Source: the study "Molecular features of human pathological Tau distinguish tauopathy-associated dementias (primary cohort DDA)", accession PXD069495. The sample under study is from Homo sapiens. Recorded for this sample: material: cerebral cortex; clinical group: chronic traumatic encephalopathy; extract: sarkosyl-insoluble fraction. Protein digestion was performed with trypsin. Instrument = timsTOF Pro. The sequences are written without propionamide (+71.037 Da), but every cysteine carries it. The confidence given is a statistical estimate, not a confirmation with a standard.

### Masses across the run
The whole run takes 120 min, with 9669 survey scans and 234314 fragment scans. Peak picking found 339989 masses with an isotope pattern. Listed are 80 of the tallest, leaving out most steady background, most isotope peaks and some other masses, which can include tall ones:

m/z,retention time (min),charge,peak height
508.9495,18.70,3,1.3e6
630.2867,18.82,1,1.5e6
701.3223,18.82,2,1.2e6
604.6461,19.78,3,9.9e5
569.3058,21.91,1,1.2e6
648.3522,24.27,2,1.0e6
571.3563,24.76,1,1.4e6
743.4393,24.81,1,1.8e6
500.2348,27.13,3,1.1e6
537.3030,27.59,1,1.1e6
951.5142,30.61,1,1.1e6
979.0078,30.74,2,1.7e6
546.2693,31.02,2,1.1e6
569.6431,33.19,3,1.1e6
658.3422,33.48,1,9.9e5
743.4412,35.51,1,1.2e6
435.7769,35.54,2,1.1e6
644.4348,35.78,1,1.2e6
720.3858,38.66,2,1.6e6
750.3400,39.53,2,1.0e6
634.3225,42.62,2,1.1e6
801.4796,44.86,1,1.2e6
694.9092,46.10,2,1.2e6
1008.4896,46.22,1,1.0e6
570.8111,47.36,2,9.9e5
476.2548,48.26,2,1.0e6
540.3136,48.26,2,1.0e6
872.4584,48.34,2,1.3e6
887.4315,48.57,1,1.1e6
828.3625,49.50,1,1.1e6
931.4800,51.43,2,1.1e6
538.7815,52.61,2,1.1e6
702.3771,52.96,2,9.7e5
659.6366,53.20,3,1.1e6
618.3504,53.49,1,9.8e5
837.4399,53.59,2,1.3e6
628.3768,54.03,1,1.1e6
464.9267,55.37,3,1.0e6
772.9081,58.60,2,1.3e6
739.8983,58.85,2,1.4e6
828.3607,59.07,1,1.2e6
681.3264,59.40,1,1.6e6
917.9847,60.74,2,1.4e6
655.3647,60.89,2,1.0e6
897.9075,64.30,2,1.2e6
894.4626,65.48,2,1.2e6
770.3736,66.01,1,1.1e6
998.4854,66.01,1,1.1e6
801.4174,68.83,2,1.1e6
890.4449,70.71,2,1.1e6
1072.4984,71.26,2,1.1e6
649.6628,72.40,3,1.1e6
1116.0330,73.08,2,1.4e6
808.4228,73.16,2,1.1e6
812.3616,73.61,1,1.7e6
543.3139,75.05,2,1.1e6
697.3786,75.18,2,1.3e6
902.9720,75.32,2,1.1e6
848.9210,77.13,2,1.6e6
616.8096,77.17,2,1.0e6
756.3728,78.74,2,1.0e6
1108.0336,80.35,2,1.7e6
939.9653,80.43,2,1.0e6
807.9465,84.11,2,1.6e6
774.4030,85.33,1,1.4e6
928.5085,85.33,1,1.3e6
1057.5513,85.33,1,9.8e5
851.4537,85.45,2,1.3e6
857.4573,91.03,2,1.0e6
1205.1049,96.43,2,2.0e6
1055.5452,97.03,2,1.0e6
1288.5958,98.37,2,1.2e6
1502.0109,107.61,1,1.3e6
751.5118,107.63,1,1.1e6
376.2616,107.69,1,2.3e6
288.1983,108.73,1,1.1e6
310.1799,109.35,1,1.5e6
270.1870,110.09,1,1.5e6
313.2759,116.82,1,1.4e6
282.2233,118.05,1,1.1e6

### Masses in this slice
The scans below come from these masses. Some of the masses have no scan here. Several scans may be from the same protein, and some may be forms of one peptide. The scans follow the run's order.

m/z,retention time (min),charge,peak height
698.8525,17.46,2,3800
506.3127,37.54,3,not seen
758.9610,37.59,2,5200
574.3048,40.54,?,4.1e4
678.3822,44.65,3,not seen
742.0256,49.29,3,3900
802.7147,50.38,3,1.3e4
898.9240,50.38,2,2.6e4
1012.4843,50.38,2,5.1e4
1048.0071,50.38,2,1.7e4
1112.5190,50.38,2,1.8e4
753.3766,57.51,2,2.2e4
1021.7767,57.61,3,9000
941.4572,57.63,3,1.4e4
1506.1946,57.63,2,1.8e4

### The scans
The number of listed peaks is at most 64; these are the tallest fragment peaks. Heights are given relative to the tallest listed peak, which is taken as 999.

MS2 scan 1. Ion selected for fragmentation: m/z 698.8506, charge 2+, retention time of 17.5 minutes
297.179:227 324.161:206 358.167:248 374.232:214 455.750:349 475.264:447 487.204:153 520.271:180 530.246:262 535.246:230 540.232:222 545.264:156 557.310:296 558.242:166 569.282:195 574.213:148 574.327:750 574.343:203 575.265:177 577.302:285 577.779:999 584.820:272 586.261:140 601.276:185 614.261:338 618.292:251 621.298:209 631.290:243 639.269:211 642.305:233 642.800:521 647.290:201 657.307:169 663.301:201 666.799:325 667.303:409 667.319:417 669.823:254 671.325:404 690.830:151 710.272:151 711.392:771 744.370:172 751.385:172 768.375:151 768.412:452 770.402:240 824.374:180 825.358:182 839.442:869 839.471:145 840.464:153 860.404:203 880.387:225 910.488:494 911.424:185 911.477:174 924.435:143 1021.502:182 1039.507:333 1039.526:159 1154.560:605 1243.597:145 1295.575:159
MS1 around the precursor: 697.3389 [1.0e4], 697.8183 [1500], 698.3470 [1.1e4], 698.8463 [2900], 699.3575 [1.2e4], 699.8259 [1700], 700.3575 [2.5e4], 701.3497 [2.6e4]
Marked peaks: 358.167 b3, 455.750 y9^2, 475.264 y4, 487.204 b4, 520.271 y10^2, 530.246 a5, 540.232 b5-18, 557.310 y5-17, 558.242 b5, 574.327 y5, 577.779 y11^2, 642.305 y12^2, 711.392 y6, 751.385 y7-17, 768.412 y7, 839.442 y8, 910.488 y9, 1039.526 y10, 1154.560 y11
Assignment: LEDEAAGHVTQAR, very high, 99%

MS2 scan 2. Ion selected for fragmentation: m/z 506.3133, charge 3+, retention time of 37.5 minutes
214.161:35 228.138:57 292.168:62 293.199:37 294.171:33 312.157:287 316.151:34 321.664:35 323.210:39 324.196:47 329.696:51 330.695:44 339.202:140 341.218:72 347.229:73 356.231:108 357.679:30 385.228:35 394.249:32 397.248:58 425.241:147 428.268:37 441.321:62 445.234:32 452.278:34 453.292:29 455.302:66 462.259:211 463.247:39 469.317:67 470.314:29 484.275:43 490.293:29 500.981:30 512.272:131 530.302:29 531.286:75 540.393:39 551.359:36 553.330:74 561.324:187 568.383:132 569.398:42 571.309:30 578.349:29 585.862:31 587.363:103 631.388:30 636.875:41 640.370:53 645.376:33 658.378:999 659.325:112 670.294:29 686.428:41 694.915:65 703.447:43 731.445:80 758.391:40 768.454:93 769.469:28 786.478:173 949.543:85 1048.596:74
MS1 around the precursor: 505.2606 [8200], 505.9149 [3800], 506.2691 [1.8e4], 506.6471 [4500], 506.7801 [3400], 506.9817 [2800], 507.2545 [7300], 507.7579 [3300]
Marked peaks: 292.168 int. YK, 312.157 int. PVD, 316.151 int. DLS, 329.696 y6^2, 339.202 b3-17, 341.218 int. VQI, 347.229 y3, 356.231 b3, 385.228 y7-17^2, 425.241 int. PVDL, 441.321 a4, 445.234 y4-17, 452.278 b4-17, 462.259 y4, 469.317 b4, 512.272 int. PVDLS, 551.359 b5-17, 561.324 y5, 568.383 b5, 636.875 y11-17^2, 640.370 y6-18, 645.376 y11^2, 658.378 y6, 694.915 y12^2, 703.447 a6, 731.445 b6, 768.454 y7-18, 786.478 y7, 949.543 y8, 1048.596 y9
Assignment: KVQIVYKPVDLSK, very high, 99%

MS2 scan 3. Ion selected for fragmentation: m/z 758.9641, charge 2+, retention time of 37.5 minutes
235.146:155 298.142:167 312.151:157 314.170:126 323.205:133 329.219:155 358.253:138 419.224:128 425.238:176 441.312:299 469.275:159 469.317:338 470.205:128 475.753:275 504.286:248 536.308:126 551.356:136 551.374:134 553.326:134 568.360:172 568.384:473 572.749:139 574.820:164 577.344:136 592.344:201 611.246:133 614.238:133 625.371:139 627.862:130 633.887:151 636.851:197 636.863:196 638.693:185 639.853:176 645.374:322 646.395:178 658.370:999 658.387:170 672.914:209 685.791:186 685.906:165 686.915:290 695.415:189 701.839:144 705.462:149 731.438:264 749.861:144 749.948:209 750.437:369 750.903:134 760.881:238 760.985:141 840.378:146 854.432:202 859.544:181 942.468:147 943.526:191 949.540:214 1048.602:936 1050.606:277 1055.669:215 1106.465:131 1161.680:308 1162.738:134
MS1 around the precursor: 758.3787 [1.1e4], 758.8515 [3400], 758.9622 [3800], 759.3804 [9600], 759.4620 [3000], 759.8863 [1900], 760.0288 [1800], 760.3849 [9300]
Same neutral mass as scan 2, at another charge and at about the same time. Shared peaks include scan 2's b4, b5, b6, y6, y8, y9 and y11^2.
Marked peaks: 329.219 y3-18, 425.238 int. PVDL, 469.317 b4, 551.356 b5-17, 568.384 b5, 577.344 b10-17^2, 633.887 b11-17^2, 636.863 y11-17^2, 645.374 y11^2, 658.370 y6, 685.906 b12^2, 731.438 b6, 749.948 prec-18^2, 750.437 prec-17^2, 859.544 b7, 949.540 y8, 1048.602 y9, 1055.669 b9, 1161.680 y10
Assignment: KVQIVYKPVDLSK, very high, 99%

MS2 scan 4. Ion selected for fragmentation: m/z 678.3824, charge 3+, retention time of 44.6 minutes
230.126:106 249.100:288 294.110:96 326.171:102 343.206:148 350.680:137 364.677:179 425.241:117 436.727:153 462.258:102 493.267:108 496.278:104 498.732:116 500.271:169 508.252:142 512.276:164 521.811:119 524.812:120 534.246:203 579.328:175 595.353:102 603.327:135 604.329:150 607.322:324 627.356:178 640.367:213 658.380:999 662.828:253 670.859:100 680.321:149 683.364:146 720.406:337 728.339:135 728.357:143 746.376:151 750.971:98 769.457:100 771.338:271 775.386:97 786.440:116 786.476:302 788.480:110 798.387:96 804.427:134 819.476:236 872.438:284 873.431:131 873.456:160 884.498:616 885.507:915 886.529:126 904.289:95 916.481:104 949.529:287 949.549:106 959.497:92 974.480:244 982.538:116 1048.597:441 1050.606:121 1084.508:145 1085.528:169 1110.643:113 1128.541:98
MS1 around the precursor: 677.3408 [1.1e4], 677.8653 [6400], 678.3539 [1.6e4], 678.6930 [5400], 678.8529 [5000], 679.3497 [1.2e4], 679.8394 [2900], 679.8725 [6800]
Marked peaks: 249.100 b2-17, 425.241 int. PVDL, 436.727 b9^2, 462.258 y4, 493.267 b10^2, 512.276 int. PVDLS, 524.812 y9^2, 534.246 b6, 640.367 y6-18, 658.380 y6, 769.457 y7-17, 786.440 b15^2, 786.476 y7, 872.438 b9, 884.498 y17^2, 949.529 y8, 1048.597 y9
Assignment: HQPGGGKVQ(-nh3)IVYKPVDLSK, very low, 35% / another sequence or form, moderate, 65%

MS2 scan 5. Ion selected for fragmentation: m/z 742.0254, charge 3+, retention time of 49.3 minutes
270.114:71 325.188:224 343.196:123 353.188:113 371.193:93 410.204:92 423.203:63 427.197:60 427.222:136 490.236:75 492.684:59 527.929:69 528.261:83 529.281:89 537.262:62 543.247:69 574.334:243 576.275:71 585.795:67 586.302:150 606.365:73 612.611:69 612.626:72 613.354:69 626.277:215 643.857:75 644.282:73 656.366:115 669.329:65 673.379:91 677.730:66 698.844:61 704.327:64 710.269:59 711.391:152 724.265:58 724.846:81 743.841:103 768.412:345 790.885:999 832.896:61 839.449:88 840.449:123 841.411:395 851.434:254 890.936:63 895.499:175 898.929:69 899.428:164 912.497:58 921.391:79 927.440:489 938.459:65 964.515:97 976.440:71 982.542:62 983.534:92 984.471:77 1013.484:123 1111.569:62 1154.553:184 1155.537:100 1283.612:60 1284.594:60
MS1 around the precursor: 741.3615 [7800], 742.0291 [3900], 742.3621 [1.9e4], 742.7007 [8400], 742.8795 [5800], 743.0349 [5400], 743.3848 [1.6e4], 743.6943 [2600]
Against scan 1, the neutral mass is about 827.37 Da heavier. The peaks in common include that scan's y5, y6, y7, y8 and y11.
Marked peaks: 343.196 a4, 353.188 b4-18, 371.193 b4, 410.204 b5-18, 427.222 int. PSLE, 543.247 b6, 574.334 y5, 626.277 b7-18, 644.282 b7, 698.844 y13^2, 711.391 y6, 768.412 y7, 790.885 y15^2, 832.896 y16-17^2, 839.449 y8, 841.411 y16^2, 898.929 y17^2, 927.440 y18^2, 1154.553 y11, 1283.612 y12
Assignment: EAGIGDTPSLEDEAAGHVTQAR, very high, 99%

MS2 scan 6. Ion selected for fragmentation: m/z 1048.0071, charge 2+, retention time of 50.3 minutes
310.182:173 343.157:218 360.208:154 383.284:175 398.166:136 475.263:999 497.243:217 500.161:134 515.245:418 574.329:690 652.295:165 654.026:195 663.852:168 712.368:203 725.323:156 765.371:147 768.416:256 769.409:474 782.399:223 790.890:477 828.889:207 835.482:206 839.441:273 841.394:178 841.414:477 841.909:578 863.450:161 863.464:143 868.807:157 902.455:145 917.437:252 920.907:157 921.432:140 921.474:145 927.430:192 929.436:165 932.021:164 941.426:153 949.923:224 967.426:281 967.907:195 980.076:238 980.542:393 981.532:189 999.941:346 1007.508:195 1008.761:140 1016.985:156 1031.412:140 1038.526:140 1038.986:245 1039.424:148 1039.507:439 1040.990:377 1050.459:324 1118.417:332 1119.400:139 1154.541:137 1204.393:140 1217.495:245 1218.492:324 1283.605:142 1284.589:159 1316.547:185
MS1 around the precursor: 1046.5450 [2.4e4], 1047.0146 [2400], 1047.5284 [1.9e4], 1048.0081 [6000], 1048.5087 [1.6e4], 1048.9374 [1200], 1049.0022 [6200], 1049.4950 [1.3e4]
Relative to scan 5, the neutral mass is about 129.05 Da lighter. Shared peaks include scan 5's y5, y7, y8, y11, y12, y15^2, y16^2 and y18^2.
Marked peaks: 475.263 y4, 497.243 b6-18, 515.245 b6, 574.329 y5, 768.416 y7, 790.890 y15^2, 839.441 y8, 841.414 y16^2, 841.909 y16^2 13C, 927.430 y18^2, 1038.986 prec-18^2, 1039.507 prec-17^2, 1154.541 y11, 1283.605 y12
Assignment: AGIGDTPSLEDEAAGHVTQAR, high, 90%

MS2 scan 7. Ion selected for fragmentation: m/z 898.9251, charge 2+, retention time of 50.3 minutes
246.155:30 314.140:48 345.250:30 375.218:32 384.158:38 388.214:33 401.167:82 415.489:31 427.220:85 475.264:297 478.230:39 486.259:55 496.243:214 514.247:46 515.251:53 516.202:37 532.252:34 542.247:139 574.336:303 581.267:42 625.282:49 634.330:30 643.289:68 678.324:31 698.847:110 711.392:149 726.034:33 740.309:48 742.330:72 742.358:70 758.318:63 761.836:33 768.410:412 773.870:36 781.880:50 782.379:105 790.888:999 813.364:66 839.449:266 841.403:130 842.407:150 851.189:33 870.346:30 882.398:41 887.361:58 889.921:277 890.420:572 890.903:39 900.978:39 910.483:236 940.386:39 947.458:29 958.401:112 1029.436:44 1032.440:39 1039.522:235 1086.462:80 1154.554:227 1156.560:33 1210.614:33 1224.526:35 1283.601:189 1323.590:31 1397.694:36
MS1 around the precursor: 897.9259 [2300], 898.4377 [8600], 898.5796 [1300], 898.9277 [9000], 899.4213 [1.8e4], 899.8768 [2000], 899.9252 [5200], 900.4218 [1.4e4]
Compared with scan 6, this peptide measures about 298.16 Da lighter. Recurring here: that scan's y4, y5, y7, y8, y11, y12, y15^2 and y16^2.
Marked peaks: 246.155 y2, 314.140 b3, 401.167 b4, 427.220 int. PSLE, 475.264 y4, 486.259 a5, 496.243 b5-18, 514.247 b5, 542.247 int. PSLED, 574.336 y5, 625.282 b6-18, 643.289 b6, 698.847 y13^2, 711.392 y6, 740.309 b7-18, 742.358 y14^2, 758.318 b7, 768.410 y7, 781.880 y15-18^2, 782.379 y15-17^2, 790.888 y15^2, 839.449 y8, 841.403 y16^2, 887.361 b8, 889.921 prec-18^2, 890.420 prec-17^2, 910.483 y9, 940.386 b9-18, 958.401 b9, 1029.436 b10, 1039.522 y10, 1086.462 b11, 1154.554 y11, 1283.601 y12
Assignment: DTPSLEDEAAGHVTQAR, very high, 99%

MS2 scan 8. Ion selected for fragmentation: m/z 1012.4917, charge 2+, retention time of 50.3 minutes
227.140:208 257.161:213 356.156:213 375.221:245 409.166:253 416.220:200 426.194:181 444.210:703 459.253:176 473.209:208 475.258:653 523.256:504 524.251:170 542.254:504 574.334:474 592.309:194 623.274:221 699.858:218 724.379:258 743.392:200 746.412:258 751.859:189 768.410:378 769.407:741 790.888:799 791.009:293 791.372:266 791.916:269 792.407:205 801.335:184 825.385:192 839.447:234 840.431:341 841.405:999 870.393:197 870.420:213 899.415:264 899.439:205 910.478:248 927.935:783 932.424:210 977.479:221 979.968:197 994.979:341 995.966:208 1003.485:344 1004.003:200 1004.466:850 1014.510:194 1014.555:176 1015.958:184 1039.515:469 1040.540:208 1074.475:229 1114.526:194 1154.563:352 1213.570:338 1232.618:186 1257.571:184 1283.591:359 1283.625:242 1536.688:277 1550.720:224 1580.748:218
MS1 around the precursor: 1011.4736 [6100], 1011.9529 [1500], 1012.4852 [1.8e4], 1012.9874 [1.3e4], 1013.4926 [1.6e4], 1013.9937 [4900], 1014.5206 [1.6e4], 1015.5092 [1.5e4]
Compared with scan 6, the neutral mass is about 71.03 Da lighter. The two peak together, so the shorter may have broken off the longer in the ion source. Recurring here: that scan's y4, y5, y7, y8, y11, y12, y15^2 and y16^2. Shifted by that mass: that scan's b6 to 444.210 (b5 here).
Marked peaks: 426.194 b5-18, 444.210 b5, 475.258 y4, 523.256 b6-18, 574.334 y5, 768.410 y7, 790.888 y15^2, 839.447 y8, 841.405 y16^2, 870.420 b9, 910.478 y9, 1003.485 prec-18^2, 1039.515 y10, 1154.563 y11, 1283.591 y12, 1580.748 y15
Assignment: GIGDTPSLEDEAAGHVTQAR, very high, 99%

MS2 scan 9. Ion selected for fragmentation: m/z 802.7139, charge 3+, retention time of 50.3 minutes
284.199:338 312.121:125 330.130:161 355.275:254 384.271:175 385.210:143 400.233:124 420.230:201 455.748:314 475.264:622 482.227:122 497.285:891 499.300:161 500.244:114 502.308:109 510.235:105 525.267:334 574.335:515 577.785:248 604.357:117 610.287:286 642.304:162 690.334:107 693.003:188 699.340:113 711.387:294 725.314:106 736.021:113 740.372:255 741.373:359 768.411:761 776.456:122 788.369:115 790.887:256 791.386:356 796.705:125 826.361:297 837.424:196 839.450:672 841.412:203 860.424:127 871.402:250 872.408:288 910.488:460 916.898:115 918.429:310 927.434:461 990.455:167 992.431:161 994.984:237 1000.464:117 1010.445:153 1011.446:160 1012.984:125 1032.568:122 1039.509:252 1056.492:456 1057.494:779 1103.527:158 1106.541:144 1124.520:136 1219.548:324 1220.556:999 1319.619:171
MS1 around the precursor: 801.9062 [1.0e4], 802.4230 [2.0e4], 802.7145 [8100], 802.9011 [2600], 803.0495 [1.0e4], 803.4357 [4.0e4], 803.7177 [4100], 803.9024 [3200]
Marked peaks: 312.121 b3-18, 330.130 b3, 420.230 y8^2, 455.748 y9^2, 475.264 y4, 574.335 y5, 577.785 y11^2, 610.287 b7-18, 642.304 y12^2, 690.334 y13-17^2, 693.003 y21^3, 711.387 y6, 725.314 b8, 736.021 y22^3, 768.411 y7, 790.887 y15^2, 791.386 y15^2 13C, 796.705 prec-18^3, 826.361 b9, 839.450 y8, 841.412 y16^2, 910.488 y9, 916.898 b19^2, 918.429 y18^2, 992.431 b11-18, 1010.445 b11, 1011.446 b11 13C, 1103.527 y22^2
Assignment: AEEAGIGD(-h2o)TPSLEDEAAGHVTQAR, low, 40% / AEE(-h2o)AGIGDTPSLEDEAAGHVTQAR, very low, 30% / AE(-h2o)EAGIGDTPSLEDEAAGHVTQAR, very low, 5% / another sequence or form, very low, 25%

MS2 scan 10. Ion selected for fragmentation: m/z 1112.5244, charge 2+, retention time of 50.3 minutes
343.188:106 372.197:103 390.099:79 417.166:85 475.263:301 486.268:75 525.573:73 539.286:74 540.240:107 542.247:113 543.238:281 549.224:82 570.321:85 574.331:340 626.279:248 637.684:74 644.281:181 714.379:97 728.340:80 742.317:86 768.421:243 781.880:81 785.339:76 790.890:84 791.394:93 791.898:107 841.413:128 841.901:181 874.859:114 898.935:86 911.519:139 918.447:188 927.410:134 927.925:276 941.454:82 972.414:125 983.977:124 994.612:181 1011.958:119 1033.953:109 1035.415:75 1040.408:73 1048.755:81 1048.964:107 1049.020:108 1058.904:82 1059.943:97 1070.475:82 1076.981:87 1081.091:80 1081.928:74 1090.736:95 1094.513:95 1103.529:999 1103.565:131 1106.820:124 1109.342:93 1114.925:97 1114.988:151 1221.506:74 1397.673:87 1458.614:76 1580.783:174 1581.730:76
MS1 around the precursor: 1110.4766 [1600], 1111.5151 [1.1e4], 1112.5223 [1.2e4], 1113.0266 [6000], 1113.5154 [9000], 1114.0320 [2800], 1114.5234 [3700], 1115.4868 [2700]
The same neutral mass as scan 5, in a different charge state. Shared peaks include scan 5's b6, b7, y5, y7, y15^2, y16^2 and y17^2.
Marked peaks: 475.263 y4, 542.247 int. PSLED, 543.238 b6, 574.331 y5, 626.279 b7-18, 644.281 b7, 768.421 y7, 781.880 y15-18^2, 790.890 y15^2, 791.394 y15^2 13C, 791.898 y15^2 13C2, 841.413 y16^2, 898.935 y17^2, 918.447 y18-18^2, 941.454 b10, 983.977 y19^2, 1103.529 prec-18^2, 1580.783 y15
Assignment: EAGIGDTPSLEDEAAGHVTQAR, high, 90%

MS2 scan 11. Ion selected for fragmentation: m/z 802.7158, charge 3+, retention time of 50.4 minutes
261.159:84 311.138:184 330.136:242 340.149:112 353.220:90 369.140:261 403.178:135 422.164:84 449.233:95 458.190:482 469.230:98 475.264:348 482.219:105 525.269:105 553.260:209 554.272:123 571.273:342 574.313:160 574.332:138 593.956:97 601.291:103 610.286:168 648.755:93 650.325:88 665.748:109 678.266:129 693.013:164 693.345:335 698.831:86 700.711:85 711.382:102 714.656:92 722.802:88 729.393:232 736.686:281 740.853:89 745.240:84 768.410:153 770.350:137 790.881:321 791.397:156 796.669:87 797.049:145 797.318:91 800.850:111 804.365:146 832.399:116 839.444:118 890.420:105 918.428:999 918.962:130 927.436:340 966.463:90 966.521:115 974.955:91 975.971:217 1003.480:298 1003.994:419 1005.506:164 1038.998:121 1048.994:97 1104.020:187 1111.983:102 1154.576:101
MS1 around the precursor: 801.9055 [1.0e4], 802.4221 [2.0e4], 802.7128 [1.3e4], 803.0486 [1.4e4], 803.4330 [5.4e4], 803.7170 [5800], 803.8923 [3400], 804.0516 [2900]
Relative to scan 5, this peptide measures about 182.07 Da heavier. Recurring here: scan 5's y5, y6, y7, y8, y11, y13^2 and y15^2.
Marked peaks: 330.136 b3, 458.190 b5, 475.264 y4, 553.260 b6-18, 571.273 b6, 574.332 y5, 610.286 b7-18, 698.831 y13^2, 711.382 y6, 768.410 y7, 790.881 y15^2, 797.049 prec-17^3, 832.399 y16^2, 839.444 y8, 918.428 y18^2, 966.463 y19-17^2, 974.955 y19^2, 1003.480 y20^2, 1038.998 y21^2, 1154.576 y11
Assignment: AEEAGIGDT(-h2o)PSLEDEAAGHVTQAR, moderate, 80% / AEEAGIGD(-h2o)TPSLEDEAAGHVTQAR, very low, 5% / another sequence or form, very low, 15%

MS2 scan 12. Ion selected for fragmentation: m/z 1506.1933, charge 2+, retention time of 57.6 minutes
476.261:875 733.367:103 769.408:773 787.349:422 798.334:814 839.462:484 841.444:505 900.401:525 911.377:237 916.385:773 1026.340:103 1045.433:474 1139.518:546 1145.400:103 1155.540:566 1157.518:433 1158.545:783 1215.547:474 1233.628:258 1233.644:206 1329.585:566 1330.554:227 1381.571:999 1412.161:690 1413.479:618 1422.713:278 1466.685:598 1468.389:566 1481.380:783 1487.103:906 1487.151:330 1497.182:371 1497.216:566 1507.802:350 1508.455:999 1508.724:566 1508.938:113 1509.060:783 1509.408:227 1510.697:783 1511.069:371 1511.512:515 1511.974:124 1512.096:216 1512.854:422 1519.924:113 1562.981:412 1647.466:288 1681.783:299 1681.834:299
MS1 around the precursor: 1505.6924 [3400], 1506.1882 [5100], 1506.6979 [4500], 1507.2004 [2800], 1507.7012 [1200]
Marked peaks: 769.408 y7, 787.349 b8, 916.385 b9, 1139.518 b12-18, 1155.540 y11, 1157.518 b12, 1329.585 b14, 1412.161 y28^2, 1466.685 y14-18, 1497.182 prec-18^2
Assignment: STPTAEAEEAGIGDTPSLEDEAAGHVTQ(deam)AR, low, 45% / another sequence or form, low, 55%

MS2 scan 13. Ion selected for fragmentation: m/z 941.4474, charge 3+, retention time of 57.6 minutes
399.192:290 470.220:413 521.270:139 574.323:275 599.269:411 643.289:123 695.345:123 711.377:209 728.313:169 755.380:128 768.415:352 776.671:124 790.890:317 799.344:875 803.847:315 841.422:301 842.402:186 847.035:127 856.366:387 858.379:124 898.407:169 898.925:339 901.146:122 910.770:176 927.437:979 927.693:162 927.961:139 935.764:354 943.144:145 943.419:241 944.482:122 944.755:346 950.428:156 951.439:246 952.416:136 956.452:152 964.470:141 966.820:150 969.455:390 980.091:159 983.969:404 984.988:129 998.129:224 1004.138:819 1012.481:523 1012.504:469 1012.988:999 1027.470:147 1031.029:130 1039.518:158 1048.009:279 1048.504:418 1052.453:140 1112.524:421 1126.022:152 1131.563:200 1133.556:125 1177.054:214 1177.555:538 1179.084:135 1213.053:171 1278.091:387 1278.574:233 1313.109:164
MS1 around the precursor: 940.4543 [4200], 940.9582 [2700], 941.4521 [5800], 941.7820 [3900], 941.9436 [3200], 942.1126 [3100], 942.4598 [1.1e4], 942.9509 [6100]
Against scan 5, the neutral mass is about 598.27 Da heavier. Recurring here: that scan's y5, y6, y7, y15^2, y16^2, y17^2 and y18^2. Shifted by that mass: that scan's b4 to 969.455 (b10 here).
Marked peaks: 399.192 b4, 470.220 b5, 574.323 y5, 599.269 b6, 711.377 y6, 728.313 b7, 768.415 y7, 790.890 y15^2, 799.344 b8, 841.422 y16^2, 856.366 b9, 898.925 y17^2, 927.437 y18^2, 935.764 prec-17^3, 951.439 b10-18, 969.455 b10, 983.969 y19^2, 1012.481 y20^2, 1012.988 y20^2 13C, 1039.518 y10, 1048.009 y21^2, 1048.504 y21^2 13C, 1112.524 y22^2, 1177.054 y23^2, 1177.555 y23^2 13C
Assignment: PTAEAEEAGIGDTPSLEDEAAGHVTQAR, very high, 99%

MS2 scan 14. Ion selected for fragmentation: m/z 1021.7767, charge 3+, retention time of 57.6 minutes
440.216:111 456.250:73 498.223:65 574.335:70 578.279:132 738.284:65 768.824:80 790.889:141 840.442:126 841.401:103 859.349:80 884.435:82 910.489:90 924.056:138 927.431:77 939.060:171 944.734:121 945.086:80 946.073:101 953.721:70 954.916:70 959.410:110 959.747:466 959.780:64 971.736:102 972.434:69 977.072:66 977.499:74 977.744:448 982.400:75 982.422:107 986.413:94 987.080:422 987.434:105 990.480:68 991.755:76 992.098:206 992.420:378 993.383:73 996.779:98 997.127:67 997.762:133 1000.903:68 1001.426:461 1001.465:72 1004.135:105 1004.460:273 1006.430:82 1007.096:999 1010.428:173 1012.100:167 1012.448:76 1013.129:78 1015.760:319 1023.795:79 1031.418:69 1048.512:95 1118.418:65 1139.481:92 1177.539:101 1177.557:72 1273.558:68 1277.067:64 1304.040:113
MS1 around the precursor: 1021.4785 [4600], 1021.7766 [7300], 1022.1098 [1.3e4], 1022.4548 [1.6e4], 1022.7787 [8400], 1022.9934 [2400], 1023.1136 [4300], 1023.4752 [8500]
Marked peaks: 440.216 b5-18, 574.335 y5, 790.889 y15^2, 841.401 y16^2, 910.489 y9, 987.434 b10, 1001.426 y19-18^2, 1010.428 y19^2, 1015.760 prec-18^3
Assignment: STPTAEAEEAGIGDTPSLEDEAAGHVTQAR plus an iron(III) ion in place of three protons (+52.911 Da), site not determined, low, 40% / another sequence or form, low, 60%

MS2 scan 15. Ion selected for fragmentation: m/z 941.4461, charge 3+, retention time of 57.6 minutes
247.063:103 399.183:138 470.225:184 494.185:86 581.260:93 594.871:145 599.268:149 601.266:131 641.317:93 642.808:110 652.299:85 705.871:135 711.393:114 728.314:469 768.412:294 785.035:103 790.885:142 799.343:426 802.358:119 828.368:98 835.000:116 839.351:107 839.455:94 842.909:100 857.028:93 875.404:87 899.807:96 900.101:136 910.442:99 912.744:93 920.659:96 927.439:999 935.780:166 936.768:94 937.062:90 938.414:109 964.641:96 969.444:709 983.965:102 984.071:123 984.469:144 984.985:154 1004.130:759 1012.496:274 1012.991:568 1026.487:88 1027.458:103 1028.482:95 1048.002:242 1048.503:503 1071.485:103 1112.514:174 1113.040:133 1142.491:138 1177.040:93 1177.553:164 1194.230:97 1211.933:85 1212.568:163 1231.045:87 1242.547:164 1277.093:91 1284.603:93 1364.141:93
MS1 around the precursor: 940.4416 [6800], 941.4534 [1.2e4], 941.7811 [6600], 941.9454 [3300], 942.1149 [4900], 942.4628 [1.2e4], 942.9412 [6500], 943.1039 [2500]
The same precursor as scan 13 and at about the same time. Recurring here: that scan's y7, y15^2, y18^2, y19^2, y20^2, y21^2, y22^2 and y23^2.
Marked peaks: 399.183 b4, 470.225 b5, 581.260 b6-18, 599.268 b6, 711.393 y6, 728.314 b7, 768.412 y7, 790.885 y15^2, 799.343 b8, 839.455 y8, 875.404 y26^3, 927.439 y18^2, 935.780 prec-17^3, 969.444 b10, 983.965 y19^2, 984.469 y19^2 13C, 1012.496 y20^2, 1012.991 y20^2 13C, 1026.487 b11, 1048.002 y21^2, 1048.503 y21^2 13C, 1112.514 y22^2, 1177.040 y23^2, 1212.568 y24^2, 1242.547 b13, 1277.093 y25^2
Assignment: PTAEAEEAGIGDTPSLEDEAAGHVTQAR, high, 90%

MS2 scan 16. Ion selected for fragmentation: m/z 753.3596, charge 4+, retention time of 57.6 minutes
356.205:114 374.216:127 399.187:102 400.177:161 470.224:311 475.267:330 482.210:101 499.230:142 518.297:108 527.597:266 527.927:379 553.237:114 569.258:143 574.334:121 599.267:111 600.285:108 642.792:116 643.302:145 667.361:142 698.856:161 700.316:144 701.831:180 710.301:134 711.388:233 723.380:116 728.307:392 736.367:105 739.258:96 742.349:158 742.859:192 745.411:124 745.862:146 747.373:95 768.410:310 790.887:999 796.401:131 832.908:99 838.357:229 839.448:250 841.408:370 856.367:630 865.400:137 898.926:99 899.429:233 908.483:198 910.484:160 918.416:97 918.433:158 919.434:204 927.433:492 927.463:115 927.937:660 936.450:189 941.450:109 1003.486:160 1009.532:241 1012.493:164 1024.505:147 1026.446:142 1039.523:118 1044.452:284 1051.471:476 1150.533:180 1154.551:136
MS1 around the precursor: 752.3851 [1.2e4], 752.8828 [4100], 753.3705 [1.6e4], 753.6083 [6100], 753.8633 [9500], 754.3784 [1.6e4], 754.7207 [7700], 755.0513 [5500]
Against scan 13, the neutral mass is about 188.09 Da heavier. Shared peaks include that scan's y6, y7, y10, y15^2, y16^2, y17^2, y18^2 and y20^2. Shifted by that mass: scan 13's b9 to 1044.452 (b11 here).
Marked peaks: 356.205 y6^2, 374.216 y3, 399.187 int. PTAE, 470.224 int. PTAEA, 475.267 y4, 527.597 y15^3, 527.927 y15^3 13C, 569.258 b6-18, 574.334 y5, 599.267 int. PTAEAE, 698.856 y13^2, 711.388 y6, 742.349 y14^2, 768.410 y7, 790.887 y15^2, 832.908 y16-17^2, 839.448 y8, 841.408 y16^2, 898.926 y17^2, 910.484 y9, 918.433 y18-18^2, 927.433 y18^2, 927.937 y18^2 13C, 941.450 y28^3, 1003.486 y20-18^2, 1012.493 y20^2, 1026.446 b11-18, 1039.523 y10, 1044.452 b11, 1154.551 y11
Assignment: STPTAEAEEAGIGDTPSLEDEAAGHVTQAR, very high, 99%

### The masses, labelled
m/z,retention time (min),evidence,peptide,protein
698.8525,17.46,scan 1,LEDEAAGHVTQAR,a variant or close relative of MAPT
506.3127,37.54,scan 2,KVQIVYKPVDLSK,a variant or close relative of MAPT
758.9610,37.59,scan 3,KVQIVYKPVDLSK,a variant or close relative of MAPT
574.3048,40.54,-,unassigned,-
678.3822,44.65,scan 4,HQPGGGKVQ(-nh3)IVYKPVDLSK (only a guess),"a variant or close relative of MAPT, if the peptide is right"
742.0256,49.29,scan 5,EAGIGDTPSLEDEAAGHVTQAR,a variant or close relative of MAPT
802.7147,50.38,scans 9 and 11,AEEAGIGDT(-h2o)PSLEDEAAGHVTQAR (site uncertain),a variant or close relative of MAPT
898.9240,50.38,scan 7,DTPSLEDEAAGHVTQAR,a variant or close relative of MAPT
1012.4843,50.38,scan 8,GIGDTPSLEDEAAGHVTQAR,a variant or close relative of MAPT
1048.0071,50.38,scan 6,AGIGDTPSLEDEAAGHVTQAR,a variant or close relative of MAPT
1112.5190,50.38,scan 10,EAGIGDTPSLEDEAAGHVTQAR,a variant or close relative of MAPT
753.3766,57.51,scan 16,STPTAEAEEAGIGDTPSLEDEAAGHVTQAR,a variant or close relative of MAPT
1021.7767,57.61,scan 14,"STPTAEAEEAGIGDTPSLEDEAAGHVTQAR, carrying an iron(III) ion in place of three protons (+52.911 Da) at an undetermined site (only a guess)","a variant or close relative of MAPT, if the peptide is right"
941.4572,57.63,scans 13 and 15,PTAEAEEAGIGDTPSLEDEAAGHVTQAR,a variant or close relative of MAPT
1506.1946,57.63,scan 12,STPTAEAEEAGIGDTPSLEDEAAGHVTQ(deam)AR (only a guess),"a variant or close relative of MAPT, if the peptide is right"

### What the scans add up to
- Scans 1, 2, 3, 5, 6, 7, 8, 10, 11, 13, 15 and 16: 9 peptides of Microtubule-associated protein tau (MAPT, P10636) or of its close relatives. Scans 4, 9, 12 and 14 may belong here too.